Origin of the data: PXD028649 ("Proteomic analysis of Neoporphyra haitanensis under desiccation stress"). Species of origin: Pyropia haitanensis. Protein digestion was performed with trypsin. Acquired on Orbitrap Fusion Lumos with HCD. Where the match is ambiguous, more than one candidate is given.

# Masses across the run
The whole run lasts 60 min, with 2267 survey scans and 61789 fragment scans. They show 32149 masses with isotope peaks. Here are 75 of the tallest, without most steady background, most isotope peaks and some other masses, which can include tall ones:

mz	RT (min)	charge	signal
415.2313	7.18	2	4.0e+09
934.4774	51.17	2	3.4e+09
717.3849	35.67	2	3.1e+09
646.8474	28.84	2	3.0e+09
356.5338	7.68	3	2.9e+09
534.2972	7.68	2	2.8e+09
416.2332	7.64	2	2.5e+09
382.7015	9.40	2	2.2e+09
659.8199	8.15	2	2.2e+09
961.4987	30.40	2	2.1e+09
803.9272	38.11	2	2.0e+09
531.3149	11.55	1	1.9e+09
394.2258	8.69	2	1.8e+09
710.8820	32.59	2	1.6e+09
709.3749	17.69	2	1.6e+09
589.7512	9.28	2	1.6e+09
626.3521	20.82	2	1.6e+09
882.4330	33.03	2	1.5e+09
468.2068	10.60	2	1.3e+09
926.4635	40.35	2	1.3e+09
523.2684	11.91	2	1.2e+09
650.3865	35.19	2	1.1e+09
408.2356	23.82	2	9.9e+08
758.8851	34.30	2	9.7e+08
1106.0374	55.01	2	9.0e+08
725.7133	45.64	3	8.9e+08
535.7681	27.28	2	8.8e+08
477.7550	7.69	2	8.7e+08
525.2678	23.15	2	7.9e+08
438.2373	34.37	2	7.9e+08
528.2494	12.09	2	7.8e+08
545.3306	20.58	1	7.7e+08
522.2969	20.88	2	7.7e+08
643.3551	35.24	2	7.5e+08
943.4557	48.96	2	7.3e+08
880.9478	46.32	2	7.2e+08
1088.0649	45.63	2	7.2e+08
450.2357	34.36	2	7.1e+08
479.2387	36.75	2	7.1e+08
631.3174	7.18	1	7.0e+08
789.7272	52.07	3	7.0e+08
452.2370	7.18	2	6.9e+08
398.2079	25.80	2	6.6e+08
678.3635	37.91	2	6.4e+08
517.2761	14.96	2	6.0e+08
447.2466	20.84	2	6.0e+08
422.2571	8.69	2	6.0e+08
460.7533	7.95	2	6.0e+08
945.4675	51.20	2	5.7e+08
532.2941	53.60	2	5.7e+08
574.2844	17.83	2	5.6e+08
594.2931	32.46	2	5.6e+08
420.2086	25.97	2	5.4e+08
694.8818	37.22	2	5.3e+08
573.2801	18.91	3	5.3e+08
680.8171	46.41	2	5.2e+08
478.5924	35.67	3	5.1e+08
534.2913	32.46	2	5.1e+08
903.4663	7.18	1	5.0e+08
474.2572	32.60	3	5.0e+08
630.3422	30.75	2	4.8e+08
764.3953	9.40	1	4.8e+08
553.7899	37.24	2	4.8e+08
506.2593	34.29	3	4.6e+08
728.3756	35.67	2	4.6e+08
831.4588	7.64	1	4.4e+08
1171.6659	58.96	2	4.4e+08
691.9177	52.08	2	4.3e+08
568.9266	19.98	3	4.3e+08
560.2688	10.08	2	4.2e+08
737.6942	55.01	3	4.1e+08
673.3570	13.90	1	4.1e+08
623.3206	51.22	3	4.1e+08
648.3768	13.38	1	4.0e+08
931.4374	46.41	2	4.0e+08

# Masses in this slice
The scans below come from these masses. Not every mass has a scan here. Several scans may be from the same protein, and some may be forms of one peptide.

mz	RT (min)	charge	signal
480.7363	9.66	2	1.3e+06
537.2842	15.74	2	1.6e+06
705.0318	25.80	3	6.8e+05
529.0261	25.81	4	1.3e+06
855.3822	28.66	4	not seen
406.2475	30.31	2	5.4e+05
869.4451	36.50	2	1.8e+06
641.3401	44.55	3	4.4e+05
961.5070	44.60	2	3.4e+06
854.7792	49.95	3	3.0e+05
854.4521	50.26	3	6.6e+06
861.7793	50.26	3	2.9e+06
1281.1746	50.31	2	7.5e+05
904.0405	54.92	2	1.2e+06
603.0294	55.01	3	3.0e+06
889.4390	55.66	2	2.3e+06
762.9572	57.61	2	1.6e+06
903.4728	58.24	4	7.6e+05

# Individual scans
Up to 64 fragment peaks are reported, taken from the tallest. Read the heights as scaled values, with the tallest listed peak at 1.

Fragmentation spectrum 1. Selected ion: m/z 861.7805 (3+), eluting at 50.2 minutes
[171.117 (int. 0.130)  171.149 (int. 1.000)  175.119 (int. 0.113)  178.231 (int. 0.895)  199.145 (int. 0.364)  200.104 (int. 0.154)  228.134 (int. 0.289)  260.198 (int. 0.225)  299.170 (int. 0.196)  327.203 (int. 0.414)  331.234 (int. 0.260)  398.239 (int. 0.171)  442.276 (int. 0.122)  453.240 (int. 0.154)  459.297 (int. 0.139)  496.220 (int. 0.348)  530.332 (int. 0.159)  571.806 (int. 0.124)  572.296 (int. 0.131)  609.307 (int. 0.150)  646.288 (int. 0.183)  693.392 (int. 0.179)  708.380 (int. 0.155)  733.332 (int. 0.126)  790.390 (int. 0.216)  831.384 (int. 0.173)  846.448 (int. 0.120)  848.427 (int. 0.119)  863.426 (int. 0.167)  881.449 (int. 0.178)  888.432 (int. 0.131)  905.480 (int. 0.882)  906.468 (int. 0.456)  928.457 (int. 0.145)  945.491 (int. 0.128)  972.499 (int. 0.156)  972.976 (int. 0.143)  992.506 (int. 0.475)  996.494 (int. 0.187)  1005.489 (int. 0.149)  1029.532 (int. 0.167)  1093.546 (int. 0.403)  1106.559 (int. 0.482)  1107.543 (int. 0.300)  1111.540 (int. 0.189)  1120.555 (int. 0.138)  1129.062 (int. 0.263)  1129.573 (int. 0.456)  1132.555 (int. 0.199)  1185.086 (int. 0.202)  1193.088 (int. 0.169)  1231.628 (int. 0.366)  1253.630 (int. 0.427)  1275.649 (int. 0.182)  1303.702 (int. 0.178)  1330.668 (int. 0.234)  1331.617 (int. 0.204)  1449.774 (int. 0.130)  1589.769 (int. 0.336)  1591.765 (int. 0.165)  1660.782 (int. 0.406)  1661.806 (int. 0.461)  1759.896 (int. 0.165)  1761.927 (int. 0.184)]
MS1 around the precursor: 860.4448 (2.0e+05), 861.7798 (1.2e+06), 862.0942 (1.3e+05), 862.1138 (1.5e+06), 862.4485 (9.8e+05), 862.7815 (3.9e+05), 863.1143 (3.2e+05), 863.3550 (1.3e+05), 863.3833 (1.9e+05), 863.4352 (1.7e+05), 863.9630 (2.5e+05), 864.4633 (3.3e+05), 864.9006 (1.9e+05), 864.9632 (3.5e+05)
Putative IDs: not identified

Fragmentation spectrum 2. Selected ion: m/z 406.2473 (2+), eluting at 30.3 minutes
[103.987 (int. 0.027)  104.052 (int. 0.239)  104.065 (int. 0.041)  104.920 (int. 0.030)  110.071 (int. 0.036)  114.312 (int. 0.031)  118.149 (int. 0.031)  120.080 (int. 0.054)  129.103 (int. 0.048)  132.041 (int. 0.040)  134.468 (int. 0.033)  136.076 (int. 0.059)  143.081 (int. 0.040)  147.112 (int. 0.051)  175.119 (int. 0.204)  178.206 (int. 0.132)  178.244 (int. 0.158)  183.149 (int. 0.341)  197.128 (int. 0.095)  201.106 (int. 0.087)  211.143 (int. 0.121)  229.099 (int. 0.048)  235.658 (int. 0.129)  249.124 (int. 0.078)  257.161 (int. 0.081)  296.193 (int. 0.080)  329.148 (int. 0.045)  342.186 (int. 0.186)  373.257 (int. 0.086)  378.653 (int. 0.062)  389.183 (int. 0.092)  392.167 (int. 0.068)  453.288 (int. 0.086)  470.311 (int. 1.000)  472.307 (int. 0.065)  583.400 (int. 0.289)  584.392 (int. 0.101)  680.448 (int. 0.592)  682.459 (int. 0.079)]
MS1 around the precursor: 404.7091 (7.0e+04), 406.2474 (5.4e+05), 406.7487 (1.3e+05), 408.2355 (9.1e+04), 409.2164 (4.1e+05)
Putative IDs:
1. MPLPVVR [0.99]
What each peak is: 104.052 is imm(M) | 175.119 is y1 | 183.149 is int. PL-CO | 197.128 is int. PV | 201.106 is a2 | 211.143 is int. PL | 229.099 is b2 | 235.658 is y4^2 | 257.161 is y2-NH3 | 342.186 is b3 | 373.257 is y3 | 453.288 is y4-NH3 | 470.311 is y4 | 583.400 is y5 | 680.448 is y6

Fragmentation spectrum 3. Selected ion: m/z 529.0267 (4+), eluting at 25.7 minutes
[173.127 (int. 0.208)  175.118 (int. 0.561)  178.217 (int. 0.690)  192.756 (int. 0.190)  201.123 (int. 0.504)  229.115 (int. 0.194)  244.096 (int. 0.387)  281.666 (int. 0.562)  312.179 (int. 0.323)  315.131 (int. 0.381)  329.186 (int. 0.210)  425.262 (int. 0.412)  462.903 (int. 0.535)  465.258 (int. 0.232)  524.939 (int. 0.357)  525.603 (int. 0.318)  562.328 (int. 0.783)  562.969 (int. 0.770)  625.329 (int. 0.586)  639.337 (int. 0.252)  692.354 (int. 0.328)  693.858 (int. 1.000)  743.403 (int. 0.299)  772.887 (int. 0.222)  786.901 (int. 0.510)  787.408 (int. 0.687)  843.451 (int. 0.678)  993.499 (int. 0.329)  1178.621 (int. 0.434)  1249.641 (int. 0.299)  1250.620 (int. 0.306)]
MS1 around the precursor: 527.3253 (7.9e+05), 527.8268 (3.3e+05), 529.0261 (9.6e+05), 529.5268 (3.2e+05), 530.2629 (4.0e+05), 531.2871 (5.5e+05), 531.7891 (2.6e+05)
Putative IDs:
1. AGADIISVHAEGESTIHLHR [0.99]
What each peak is: 175.118 is y1 | 244.096 is int. GAD | 281.666 is y4^2 | 312.179 is y2 | 315.131 is b4 | 425.262 is y3 | 462.903 is y12^3 | 524.939 is y14^3 | 562.328 is y4 | 625.329 is y11^2 | 693.858 is y12^2 | 743.403 is y13^2 | 786.901 is y14^2 | 787.408 is y14^2 13C | 843.451 is y15^2 | 1178.621 is y10 | 1249.641 is y11 | 1250.620 is b13

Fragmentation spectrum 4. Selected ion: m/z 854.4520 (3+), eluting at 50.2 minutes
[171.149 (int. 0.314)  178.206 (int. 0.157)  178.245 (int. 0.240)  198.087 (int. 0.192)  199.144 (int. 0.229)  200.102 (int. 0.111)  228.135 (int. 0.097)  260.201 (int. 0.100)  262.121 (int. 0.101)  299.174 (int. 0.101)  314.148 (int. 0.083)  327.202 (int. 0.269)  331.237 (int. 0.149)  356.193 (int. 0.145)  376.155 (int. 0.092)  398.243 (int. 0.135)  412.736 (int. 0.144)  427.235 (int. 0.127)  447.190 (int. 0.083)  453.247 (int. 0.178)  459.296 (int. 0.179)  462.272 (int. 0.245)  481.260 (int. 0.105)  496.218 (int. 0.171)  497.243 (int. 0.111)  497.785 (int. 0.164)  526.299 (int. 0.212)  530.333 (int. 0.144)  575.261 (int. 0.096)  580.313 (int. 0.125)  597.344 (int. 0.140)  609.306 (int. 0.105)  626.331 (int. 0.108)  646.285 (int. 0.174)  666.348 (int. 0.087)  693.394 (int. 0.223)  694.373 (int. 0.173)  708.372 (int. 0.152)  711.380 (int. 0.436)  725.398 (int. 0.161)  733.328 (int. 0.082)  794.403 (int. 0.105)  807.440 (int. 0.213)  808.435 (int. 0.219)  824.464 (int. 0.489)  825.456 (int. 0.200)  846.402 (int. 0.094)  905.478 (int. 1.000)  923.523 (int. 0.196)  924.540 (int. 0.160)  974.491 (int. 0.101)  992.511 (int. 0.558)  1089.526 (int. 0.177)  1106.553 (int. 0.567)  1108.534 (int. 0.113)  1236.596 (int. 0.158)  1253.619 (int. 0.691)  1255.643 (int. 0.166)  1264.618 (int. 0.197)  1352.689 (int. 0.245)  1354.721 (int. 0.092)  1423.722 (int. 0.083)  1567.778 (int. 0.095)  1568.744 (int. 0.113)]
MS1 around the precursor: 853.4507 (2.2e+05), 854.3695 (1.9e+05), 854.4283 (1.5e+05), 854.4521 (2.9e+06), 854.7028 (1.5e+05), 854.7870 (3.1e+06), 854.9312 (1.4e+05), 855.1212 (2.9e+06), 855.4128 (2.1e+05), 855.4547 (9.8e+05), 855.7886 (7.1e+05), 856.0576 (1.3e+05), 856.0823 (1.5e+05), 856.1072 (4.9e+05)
Putative IDs:
1. VVQAGANALVAGSAVFNSPDYAQAIK [0.99]
What each peak is: 171.149 is a2 | 199.144 is b2 | 200.102 is int. QA | 228.135 is int. VQ | 260.201 is y2 | 262.121 is int. FN | 299.174 is int. VQA | 314.148 is int. AGAN | 327.202 is b3 | 331.237 is y3 | 356.193 is int. VQAG | 376.155 is int. PDY | 398.243 is b4 | 447.190 is int. PDYA | 453.247 is y8^2 | 459.296 is y4 | 526.299 is b6 | 530.333 is y5 | 646.285 is int. PDYAQA | 693.394 is y6 | 711.380 is b8 | 807.440 is b9-NH3 | 808.435 is y7 | 824.464 is b9 | 905.478 is y8 | 923.523 is b10 | 974.491 is y9-H2O | 992.511 is y9 | 1089.526 is y10-NH3 | 1106.553 is y10 | 1236.596 is y11-NH3 | 1253.619 is y11 | 1352.689 is y12 | 1423.722 is y13 | 1567.778 is y15

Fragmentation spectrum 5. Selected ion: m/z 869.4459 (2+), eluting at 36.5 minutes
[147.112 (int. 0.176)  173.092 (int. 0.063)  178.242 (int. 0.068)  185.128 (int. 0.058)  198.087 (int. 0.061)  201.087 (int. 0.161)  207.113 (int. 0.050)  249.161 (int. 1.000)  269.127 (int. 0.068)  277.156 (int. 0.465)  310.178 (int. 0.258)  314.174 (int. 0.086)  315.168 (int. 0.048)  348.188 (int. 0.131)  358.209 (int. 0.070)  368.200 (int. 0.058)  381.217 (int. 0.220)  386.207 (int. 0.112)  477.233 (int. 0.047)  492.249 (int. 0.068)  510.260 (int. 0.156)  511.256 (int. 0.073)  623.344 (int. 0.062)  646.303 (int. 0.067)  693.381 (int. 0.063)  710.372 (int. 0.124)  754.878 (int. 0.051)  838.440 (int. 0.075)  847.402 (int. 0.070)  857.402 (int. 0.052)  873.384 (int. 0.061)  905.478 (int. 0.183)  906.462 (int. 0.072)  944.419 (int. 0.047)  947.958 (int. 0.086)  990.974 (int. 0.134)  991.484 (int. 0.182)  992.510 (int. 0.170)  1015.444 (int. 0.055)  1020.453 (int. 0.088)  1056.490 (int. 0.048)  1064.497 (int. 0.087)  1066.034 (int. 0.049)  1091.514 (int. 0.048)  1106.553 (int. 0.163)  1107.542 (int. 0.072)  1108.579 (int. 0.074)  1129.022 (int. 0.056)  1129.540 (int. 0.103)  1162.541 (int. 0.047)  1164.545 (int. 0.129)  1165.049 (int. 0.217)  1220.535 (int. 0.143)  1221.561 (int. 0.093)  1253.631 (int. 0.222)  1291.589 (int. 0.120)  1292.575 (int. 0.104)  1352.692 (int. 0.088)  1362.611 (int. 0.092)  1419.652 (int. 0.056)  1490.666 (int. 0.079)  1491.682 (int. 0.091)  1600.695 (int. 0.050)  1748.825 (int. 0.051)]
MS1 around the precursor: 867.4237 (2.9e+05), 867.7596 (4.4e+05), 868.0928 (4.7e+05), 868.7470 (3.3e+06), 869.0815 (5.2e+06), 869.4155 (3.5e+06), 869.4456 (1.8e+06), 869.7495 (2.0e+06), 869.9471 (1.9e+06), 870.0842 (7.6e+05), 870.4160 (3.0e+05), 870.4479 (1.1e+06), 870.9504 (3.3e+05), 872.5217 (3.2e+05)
Relative to scan 4, this peptide measures about 823.46 Da lighter. Recurring here: that scan's y8, y9, y10, y11 and y12.
Putative IDs:
1. VAGSAVFNSPDYAQAIK [0.99]
What each peak is: 147.112 is y1 | 315.168 is b4 | 358.209 is a5 | 386.207 is b5 | 905.478 is y8 | 992.510 is y9 | 1106.553 is y10 | 1253.631 is y11 | 1352.692 is y12

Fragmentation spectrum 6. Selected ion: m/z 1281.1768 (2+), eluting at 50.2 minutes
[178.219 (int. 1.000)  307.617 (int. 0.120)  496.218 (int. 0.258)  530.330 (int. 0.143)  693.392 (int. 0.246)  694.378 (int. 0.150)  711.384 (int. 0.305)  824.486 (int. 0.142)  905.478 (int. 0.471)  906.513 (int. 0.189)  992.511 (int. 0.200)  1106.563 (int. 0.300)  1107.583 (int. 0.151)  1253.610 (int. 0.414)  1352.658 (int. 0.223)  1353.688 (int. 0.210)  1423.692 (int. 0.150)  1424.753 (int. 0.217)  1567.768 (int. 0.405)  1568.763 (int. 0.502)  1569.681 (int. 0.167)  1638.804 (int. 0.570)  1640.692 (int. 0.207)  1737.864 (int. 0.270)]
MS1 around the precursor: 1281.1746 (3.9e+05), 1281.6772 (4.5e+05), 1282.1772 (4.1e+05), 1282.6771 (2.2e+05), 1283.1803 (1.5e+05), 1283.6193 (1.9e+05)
The same neutral mass as scan 4, in a different charge state and at about the same time. Shared peaks include that scan's b8, y5, y6, y8, y9, y10, y11 and y15.
Putative IDs:
1. VVQAGANALVAGSAVFNSPDYAQAIK [0.90]
What each peak is: 530.330 is y5 | 693.392 is y6 | 711.384 is b8 | 905.478 is y8 | 906.513 is b10-NH3 | 992.511 is y9 | 1106.563 is y10 | 1253.610 is y11 | 1352.658 is y12 | 1567.768 is y15 | 1568.763 is y15 13C | 1638.804 is y16 | 1737.864 is y17

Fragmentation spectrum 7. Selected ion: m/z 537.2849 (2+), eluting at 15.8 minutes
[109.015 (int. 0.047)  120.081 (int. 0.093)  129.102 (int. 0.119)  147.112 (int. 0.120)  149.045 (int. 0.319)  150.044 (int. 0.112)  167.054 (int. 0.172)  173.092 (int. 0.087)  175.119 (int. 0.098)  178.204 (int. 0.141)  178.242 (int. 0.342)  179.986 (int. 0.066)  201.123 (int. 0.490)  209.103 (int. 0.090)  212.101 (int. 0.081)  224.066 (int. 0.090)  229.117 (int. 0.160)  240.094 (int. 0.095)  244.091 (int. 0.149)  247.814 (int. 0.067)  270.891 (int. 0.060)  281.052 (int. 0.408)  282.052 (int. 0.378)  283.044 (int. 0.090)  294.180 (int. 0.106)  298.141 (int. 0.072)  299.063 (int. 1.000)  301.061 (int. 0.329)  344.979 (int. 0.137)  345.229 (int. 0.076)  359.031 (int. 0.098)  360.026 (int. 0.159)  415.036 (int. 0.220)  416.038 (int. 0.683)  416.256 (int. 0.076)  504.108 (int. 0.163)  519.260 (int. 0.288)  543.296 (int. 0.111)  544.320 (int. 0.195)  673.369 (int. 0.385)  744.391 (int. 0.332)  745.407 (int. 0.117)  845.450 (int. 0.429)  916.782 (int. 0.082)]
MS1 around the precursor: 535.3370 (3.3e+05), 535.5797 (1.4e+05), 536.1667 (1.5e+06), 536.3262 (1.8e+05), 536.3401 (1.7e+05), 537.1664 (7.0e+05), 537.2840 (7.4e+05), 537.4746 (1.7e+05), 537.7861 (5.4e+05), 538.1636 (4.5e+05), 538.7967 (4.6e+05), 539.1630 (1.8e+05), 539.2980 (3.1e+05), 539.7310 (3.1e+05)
Putative IDs:
1. DLTAEQAAVR [0.99]
What each peak is: 175.119 is y1 | 201.123 is a2 | 229.117 is b2 | 345.229 is y3 | 416.256 is y4 | 544.320 is y5 | 673.369 is y6 | 744.391 is y7 | 845.450 is y8

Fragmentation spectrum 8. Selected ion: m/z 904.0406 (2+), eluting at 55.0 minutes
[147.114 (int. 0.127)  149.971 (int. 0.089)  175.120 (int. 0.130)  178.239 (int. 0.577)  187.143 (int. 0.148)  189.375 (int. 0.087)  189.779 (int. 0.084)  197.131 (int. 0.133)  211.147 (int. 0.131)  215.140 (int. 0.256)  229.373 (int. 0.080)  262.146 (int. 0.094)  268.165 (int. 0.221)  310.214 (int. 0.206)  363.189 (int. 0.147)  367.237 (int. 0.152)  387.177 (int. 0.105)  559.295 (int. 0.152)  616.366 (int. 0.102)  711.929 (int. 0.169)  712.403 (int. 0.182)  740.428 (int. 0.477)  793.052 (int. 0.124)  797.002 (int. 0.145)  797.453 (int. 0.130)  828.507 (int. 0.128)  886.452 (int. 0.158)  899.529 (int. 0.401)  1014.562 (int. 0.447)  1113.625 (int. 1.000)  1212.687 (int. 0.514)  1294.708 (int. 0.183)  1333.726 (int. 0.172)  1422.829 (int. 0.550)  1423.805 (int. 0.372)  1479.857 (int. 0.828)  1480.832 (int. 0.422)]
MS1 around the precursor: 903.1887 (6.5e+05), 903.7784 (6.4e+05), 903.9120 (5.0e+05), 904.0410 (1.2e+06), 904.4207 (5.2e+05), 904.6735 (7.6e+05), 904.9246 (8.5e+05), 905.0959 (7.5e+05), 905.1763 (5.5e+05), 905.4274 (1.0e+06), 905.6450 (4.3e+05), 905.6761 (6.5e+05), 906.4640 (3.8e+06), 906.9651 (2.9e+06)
Putative IDs:
1. ITIGPLVVDALRPVTDK [0.99]
What each peak is: 147.114 is y1 | 187.143 is a2 | 197.131 is b2-H2O | 211.147 is int. PL | 215.140 is b2 | 268.165 is int. IGP | 310.214 is b3-H2O | 363.189 is y3 | 367.237 is b4-H2O | 616.366 is b12-NH3^2 | 711.929 is y13^2 | 740.428 is y14^2 | 828.507 is y7 | 899.529 is y8 | 1014.562 is y9 | 1113.625 is y10 | 1212.687 is y11 | 1422.829 is y13 | 1479.857 is y14

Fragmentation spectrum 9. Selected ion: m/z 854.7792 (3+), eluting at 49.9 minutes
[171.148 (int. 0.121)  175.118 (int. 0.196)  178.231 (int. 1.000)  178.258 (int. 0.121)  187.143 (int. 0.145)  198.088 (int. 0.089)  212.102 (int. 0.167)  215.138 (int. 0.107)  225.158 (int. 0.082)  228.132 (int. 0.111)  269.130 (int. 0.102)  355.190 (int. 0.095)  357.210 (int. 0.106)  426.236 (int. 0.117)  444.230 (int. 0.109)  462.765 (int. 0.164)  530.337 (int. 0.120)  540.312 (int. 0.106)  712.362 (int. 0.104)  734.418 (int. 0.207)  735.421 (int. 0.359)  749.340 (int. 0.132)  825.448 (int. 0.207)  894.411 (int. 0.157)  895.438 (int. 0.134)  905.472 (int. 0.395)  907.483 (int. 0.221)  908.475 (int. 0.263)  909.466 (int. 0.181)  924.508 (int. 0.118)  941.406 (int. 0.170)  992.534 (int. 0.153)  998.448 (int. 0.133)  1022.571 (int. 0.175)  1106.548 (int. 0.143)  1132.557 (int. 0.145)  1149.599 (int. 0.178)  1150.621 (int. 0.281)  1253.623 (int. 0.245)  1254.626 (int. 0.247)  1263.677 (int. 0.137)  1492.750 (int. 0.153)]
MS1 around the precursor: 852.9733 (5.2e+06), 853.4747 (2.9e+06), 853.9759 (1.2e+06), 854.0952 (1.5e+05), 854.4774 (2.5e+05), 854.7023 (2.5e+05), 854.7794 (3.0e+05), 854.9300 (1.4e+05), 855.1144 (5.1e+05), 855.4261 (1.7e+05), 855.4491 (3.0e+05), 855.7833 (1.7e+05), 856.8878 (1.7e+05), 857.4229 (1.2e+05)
Relative to scan 6, this peptide measures about 0.98 Da heavier. The peaks in common include scan 6's y8, y10 and y11. Moved by the same mass: that scan's b8 to 712.362.
Putative IDs:
1. VVQAGAN(deam)ALVAGSAVFNSPDYAQAIK [0.70]
2. VVQ(deam)AGANALVAGSAVFNSPDYAQAIK [0.15]
What each peak is for the leading candidate: 171.148 is a2 | 228.132 is int. VAG | 712.362 is b8 | 825.448 is b9 | 905.472 is y8 | 907.483 is b10-NH3 | 924.508 is b10 | 1106.548 is y10 | 1253.623 is y11 | 1254.626 is y11 13C | 1492.750 is y14-H2O

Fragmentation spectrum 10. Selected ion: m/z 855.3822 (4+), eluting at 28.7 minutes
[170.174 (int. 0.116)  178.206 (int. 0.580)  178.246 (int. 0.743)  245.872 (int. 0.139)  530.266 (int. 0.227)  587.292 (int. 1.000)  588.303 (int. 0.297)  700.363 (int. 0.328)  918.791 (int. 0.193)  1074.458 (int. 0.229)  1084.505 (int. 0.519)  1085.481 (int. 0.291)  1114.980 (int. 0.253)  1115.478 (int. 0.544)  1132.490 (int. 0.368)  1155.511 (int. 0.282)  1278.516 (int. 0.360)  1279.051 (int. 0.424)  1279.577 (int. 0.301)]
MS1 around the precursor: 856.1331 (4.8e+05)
Putative IDs:
1. RPWQGSQEDAPSDNRPEYDPDDYLGPGNSR [0.60]
What each peak is: 530.266 is y5 | 587.292 is y6 | 700.363 is y7 | 1114.980 is b19^2 | 1115.478 is b19^2 13C | 1132.490 is y20^2 | 1155.511 is b10 | 1278.516 is b22^2

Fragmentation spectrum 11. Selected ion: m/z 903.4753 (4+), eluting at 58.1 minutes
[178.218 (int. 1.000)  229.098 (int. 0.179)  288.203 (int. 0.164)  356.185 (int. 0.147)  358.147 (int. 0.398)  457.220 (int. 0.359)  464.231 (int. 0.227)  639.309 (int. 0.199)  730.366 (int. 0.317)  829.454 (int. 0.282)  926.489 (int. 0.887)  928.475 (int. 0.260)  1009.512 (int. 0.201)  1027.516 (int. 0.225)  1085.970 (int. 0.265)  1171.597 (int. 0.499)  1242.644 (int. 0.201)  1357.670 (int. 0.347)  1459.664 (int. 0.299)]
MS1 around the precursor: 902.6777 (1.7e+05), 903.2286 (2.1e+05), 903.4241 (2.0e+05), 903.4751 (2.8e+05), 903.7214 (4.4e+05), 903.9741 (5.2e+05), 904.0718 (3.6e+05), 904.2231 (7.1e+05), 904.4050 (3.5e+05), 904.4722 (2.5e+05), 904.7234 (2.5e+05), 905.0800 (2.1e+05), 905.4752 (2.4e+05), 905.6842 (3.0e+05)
Putative IDs: no confident match

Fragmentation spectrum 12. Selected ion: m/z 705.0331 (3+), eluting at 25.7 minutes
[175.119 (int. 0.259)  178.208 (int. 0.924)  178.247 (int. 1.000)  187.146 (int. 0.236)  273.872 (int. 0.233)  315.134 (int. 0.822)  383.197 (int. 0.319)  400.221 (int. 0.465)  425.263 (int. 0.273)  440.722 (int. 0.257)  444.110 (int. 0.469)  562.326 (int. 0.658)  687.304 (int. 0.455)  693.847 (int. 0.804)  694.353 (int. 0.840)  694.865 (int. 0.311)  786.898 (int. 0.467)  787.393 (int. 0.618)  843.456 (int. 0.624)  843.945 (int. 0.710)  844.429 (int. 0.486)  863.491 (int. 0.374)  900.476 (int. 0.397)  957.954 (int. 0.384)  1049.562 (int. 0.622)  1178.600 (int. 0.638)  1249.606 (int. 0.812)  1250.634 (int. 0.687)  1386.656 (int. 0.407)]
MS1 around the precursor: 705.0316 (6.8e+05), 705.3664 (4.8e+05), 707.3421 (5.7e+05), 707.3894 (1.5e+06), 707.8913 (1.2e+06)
The same neutral mass as scan 3, at another charge and at about the same time. Shared peaks include that scan's b13, y1, y3, y4, y10, y12^2, y14^2 and y15^2.
Putative IDs:
1. AGADIISVHAEGESTIHLHR [0.99]
What each peak is: 175.119 is y1 | 315.134 is b4 | 425.263 is y3 | 562.326 is y4 | 693.847 is y12^2 | 694.353 is y12^2 13C | 786.898 is y14^2 | 787.393 is y14^2 13C | 843.456 is y15^2 | 863.491 is y7 | 1049.562 is y9 | 1178.600 is y10 | 1249.606 is y11 | 1250.634 is b13

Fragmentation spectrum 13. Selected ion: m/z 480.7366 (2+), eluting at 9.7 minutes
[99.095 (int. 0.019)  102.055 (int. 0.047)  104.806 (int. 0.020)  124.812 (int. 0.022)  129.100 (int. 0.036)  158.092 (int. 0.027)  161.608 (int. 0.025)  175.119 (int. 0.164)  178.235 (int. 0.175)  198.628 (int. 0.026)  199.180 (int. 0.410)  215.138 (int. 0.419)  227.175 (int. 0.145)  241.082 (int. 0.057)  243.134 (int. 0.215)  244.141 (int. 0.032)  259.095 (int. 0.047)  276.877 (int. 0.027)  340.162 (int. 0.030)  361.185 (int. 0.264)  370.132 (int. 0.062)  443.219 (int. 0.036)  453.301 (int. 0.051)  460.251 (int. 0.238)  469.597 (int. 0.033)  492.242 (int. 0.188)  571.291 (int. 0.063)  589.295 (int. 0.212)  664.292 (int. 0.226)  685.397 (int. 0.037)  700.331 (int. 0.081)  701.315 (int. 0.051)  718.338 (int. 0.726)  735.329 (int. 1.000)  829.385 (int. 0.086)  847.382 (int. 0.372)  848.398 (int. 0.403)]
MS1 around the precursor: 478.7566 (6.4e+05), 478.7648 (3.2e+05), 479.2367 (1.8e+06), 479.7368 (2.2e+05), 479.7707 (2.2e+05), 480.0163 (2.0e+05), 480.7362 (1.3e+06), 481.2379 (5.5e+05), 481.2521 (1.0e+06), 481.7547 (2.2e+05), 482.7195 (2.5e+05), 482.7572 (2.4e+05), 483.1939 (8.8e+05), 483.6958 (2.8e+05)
Putative IDs:
1. LEEEVGER [0.99]
What each peak is: 102.055 is imm(E) | 158.092 is y1-NH3 | 175.119 is y1 | 215.138 is a2 | 241.082 is int. EE-H2O | 243.134 is b2 | 259.095 is int. EE | 361.185 is y3 | 460.251 is y4 | 571.291 is y5-H2O | 589.295 is y5 | 700.331 is y6-H2O | 701.315 is y6-NH3 | 718.338 is y6 | 847.382 is y7

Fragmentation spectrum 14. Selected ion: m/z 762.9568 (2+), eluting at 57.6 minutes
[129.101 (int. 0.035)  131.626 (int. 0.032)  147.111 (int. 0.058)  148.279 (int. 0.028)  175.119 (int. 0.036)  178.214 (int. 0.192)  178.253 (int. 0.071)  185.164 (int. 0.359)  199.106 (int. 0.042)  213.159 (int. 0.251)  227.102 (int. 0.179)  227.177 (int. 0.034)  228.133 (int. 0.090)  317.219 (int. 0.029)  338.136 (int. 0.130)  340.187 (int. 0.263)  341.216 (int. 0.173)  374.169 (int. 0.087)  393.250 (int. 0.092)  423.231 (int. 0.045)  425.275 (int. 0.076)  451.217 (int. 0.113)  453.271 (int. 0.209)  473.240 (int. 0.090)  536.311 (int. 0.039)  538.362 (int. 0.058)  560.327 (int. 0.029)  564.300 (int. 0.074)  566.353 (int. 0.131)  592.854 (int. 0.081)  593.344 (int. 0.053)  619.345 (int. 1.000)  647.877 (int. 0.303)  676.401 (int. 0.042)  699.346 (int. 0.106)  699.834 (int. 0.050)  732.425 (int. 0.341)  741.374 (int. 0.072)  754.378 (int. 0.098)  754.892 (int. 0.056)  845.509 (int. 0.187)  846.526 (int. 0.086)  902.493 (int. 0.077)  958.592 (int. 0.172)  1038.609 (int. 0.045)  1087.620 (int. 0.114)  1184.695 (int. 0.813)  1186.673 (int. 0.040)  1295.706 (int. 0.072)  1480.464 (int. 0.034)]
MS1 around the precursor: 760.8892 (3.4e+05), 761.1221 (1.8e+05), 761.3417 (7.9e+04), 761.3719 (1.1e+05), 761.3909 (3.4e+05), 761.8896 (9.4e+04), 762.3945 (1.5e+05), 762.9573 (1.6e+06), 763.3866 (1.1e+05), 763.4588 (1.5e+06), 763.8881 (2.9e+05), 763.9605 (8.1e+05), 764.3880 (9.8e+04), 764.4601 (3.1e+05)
Putative IDs:
1. IVQPELLIPDFIK [0.99]
What each peak is: 129.101 is y1-H2O | 147.111 is y1 | 185.164 is a2 | 199.106 is int. PE-CO | 213.159 is b2 | 227.102 is int. PE | 228.133 is int. VQ | 340.187 is int. PEL | 341.216 is b3 | 453.271 is int. PELL | 473.240 is int. IPDF | 566.353 is int. PELLI | 592.854 is y10^2 | 619.345 is y5 | 647.877 is y11-H2O^2 | 732.425 is y6 | 845.509 is y7 | 958.592 is y8 | 1087.620 is y9 | 1184.695 is y10 | 1295.706 is y11-NH3

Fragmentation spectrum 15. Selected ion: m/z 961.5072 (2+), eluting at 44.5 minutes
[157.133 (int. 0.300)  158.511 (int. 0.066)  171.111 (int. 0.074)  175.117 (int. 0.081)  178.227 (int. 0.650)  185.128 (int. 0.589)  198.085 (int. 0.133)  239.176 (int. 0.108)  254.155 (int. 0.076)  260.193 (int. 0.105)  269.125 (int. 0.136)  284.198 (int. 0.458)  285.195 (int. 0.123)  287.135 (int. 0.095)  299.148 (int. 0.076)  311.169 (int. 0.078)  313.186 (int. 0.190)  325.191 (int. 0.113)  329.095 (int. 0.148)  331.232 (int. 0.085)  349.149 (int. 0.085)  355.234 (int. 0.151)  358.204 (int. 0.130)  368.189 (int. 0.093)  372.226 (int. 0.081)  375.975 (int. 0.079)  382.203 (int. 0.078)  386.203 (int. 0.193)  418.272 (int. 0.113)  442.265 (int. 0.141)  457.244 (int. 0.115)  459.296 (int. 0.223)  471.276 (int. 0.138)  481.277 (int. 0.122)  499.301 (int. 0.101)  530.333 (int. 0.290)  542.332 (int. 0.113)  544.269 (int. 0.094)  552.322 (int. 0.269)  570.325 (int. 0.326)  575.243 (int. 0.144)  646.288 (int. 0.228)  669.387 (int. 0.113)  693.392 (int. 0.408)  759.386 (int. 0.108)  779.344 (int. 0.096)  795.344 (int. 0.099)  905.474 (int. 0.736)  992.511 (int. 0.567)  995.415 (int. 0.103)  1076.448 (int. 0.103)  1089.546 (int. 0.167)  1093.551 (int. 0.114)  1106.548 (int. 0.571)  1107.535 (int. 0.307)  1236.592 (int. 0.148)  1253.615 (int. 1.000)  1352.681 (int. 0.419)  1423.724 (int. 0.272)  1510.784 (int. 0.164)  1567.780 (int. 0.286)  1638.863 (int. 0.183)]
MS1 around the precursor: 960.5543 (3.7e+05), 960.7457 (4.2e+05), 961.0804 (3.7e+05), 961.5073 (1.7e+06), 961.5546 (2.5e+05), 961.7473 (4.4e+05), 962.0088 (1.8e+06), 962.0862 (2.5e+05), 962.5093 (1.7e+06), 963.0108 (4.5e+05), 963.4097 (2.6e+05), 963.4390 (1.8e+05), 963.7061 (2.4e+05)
Compared with scan 5, the neutral mass is about 184.12 Da heavier. Recurring here: that scan's y8, y9, y10, y11 and y12. Shifted by that mass: scan 5's b5 to 570.325 (b7 here), y1 to 331.232 (y3 here).
Putative IDs:
1. ALVAGSAVFNSPDYAQAIK [0.99]
What each peak is: 157.133 is a2 | 171.111 is int. VA | 185.128 is b2 | 260.193 is y2 | 284.198 is b3 | 287.135 is int. AGSA | 313.186 is int. QAI | 331.232 is y3 | 349.149 is int. FNS | 355.234 is b4 | 442.265 is y4-NH3 | 459.296 is y4 | 481.277 is b6-H2O | 530.333 is y5 | 542.332 is a7 | 552.322 is b7-H2O | 570.325 is b7 | 575.243 is int. PDYAQ | 646.288 is int. PDYAQA | 669.387 is b8 | 693.392 is y6 | 905.474 is y8 | 992.511 is y9 | 1106.548 is y10 | 1236.592 is y11-NH3 | 1253.615 is y11 | 1352.681 is y12 | 1423.724 is y13 | 1567.780 is y15

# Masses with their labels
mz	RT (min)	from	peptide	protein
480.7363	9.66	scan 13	LEEEVGER	UDP-glucose--hexose-1-phosphate uridylyltransferase (A0A1J0I8V0)
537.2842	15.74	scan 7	DLTAEQAAVR	UDP-glucose--hexose-1-phosphate uridylyltransferase (A0A1J0I8V0)
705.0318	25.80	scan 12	AGADIISVHAEGESTIHLHR	Uncharacterized protein (A0ACC3BZE2)
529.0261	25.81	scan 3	AGADIISVHAEGESTIHLHR	Uncharacterized protein (A0ACC3BZE2)
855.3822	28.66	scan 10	RPWQGSQEDAPSDNRPEYDPDDYLGPGNSR (uncertain)	UDP-glucose--hexose-1-phosphate uridylyltransferase (A0A1J0I8V0), if the peptide is right
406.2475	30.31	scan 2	MPLPVVR	Uncharacterized protein (A0ACC3CIX0)
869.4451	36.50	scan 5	VAGSAVFNSPDYAQAIK	Uncharacterized protein (A0ACC3BZE2)
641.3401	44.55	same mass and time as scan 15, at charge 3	ALVAGSAVFNSPDYAQAIK	Uncharacterized protein (A0ACC3BZE2)
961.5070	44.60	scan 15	ALVAGSAVFNSPDYAQAIK	Uncharacterized protein (A0ACC3BZE2)
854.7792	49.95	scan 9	VVQAGAN(deam)ALVAGSAVFNSPDYAQAIK (site uncertain)	Uncharacterized protein (A0ACC3BZE2)
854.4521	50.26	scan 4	VVQAGANALVAGSAVFNSPDYAQAIK	Uncharacterized protein (A0ACC3BZE2)
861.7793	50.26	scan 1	unlabelled	-
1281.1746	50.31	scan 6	VVQAGANALVAGSAVFNSPDYAQAIK	Uncharacterized protein (A0ACC3BZE2)
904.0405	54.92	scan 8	ITIGPLVVDALRPVTDK	Uncharacterized protein (A0ACC3BZE2)
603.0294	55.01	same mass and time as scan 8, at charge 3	ITIGPLVVDALRPVTDK	Uncharacterized protein (A0ACC3BZE2)
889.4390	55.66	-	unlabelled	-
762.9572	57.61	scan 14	IVQPELLIPDFIK	Uncharacterized protein (A0ACC3BZE2)
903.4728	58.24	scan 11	unlabelled	-

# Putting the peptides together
- Scans 3, 4, 5, 6, 8, 9, 12, 14 and 15: 6 peptides of Uncharacterized protein (I4F81_005787, A0ACC3BZE2, Pyropia yezoensis). These scans cover residues 94-110, 118-150 and 238-263 of its 274 residues.
- Scans 7 and 13: 2 peptides of UDP-glucose--hexose-1-phosphate uridylyltransferase (A0A1J0I8V0, Pyropia haitanensis). These scans cover residues 215-222 and 336-345 of its 364 residues. Scan 10 may belong here too.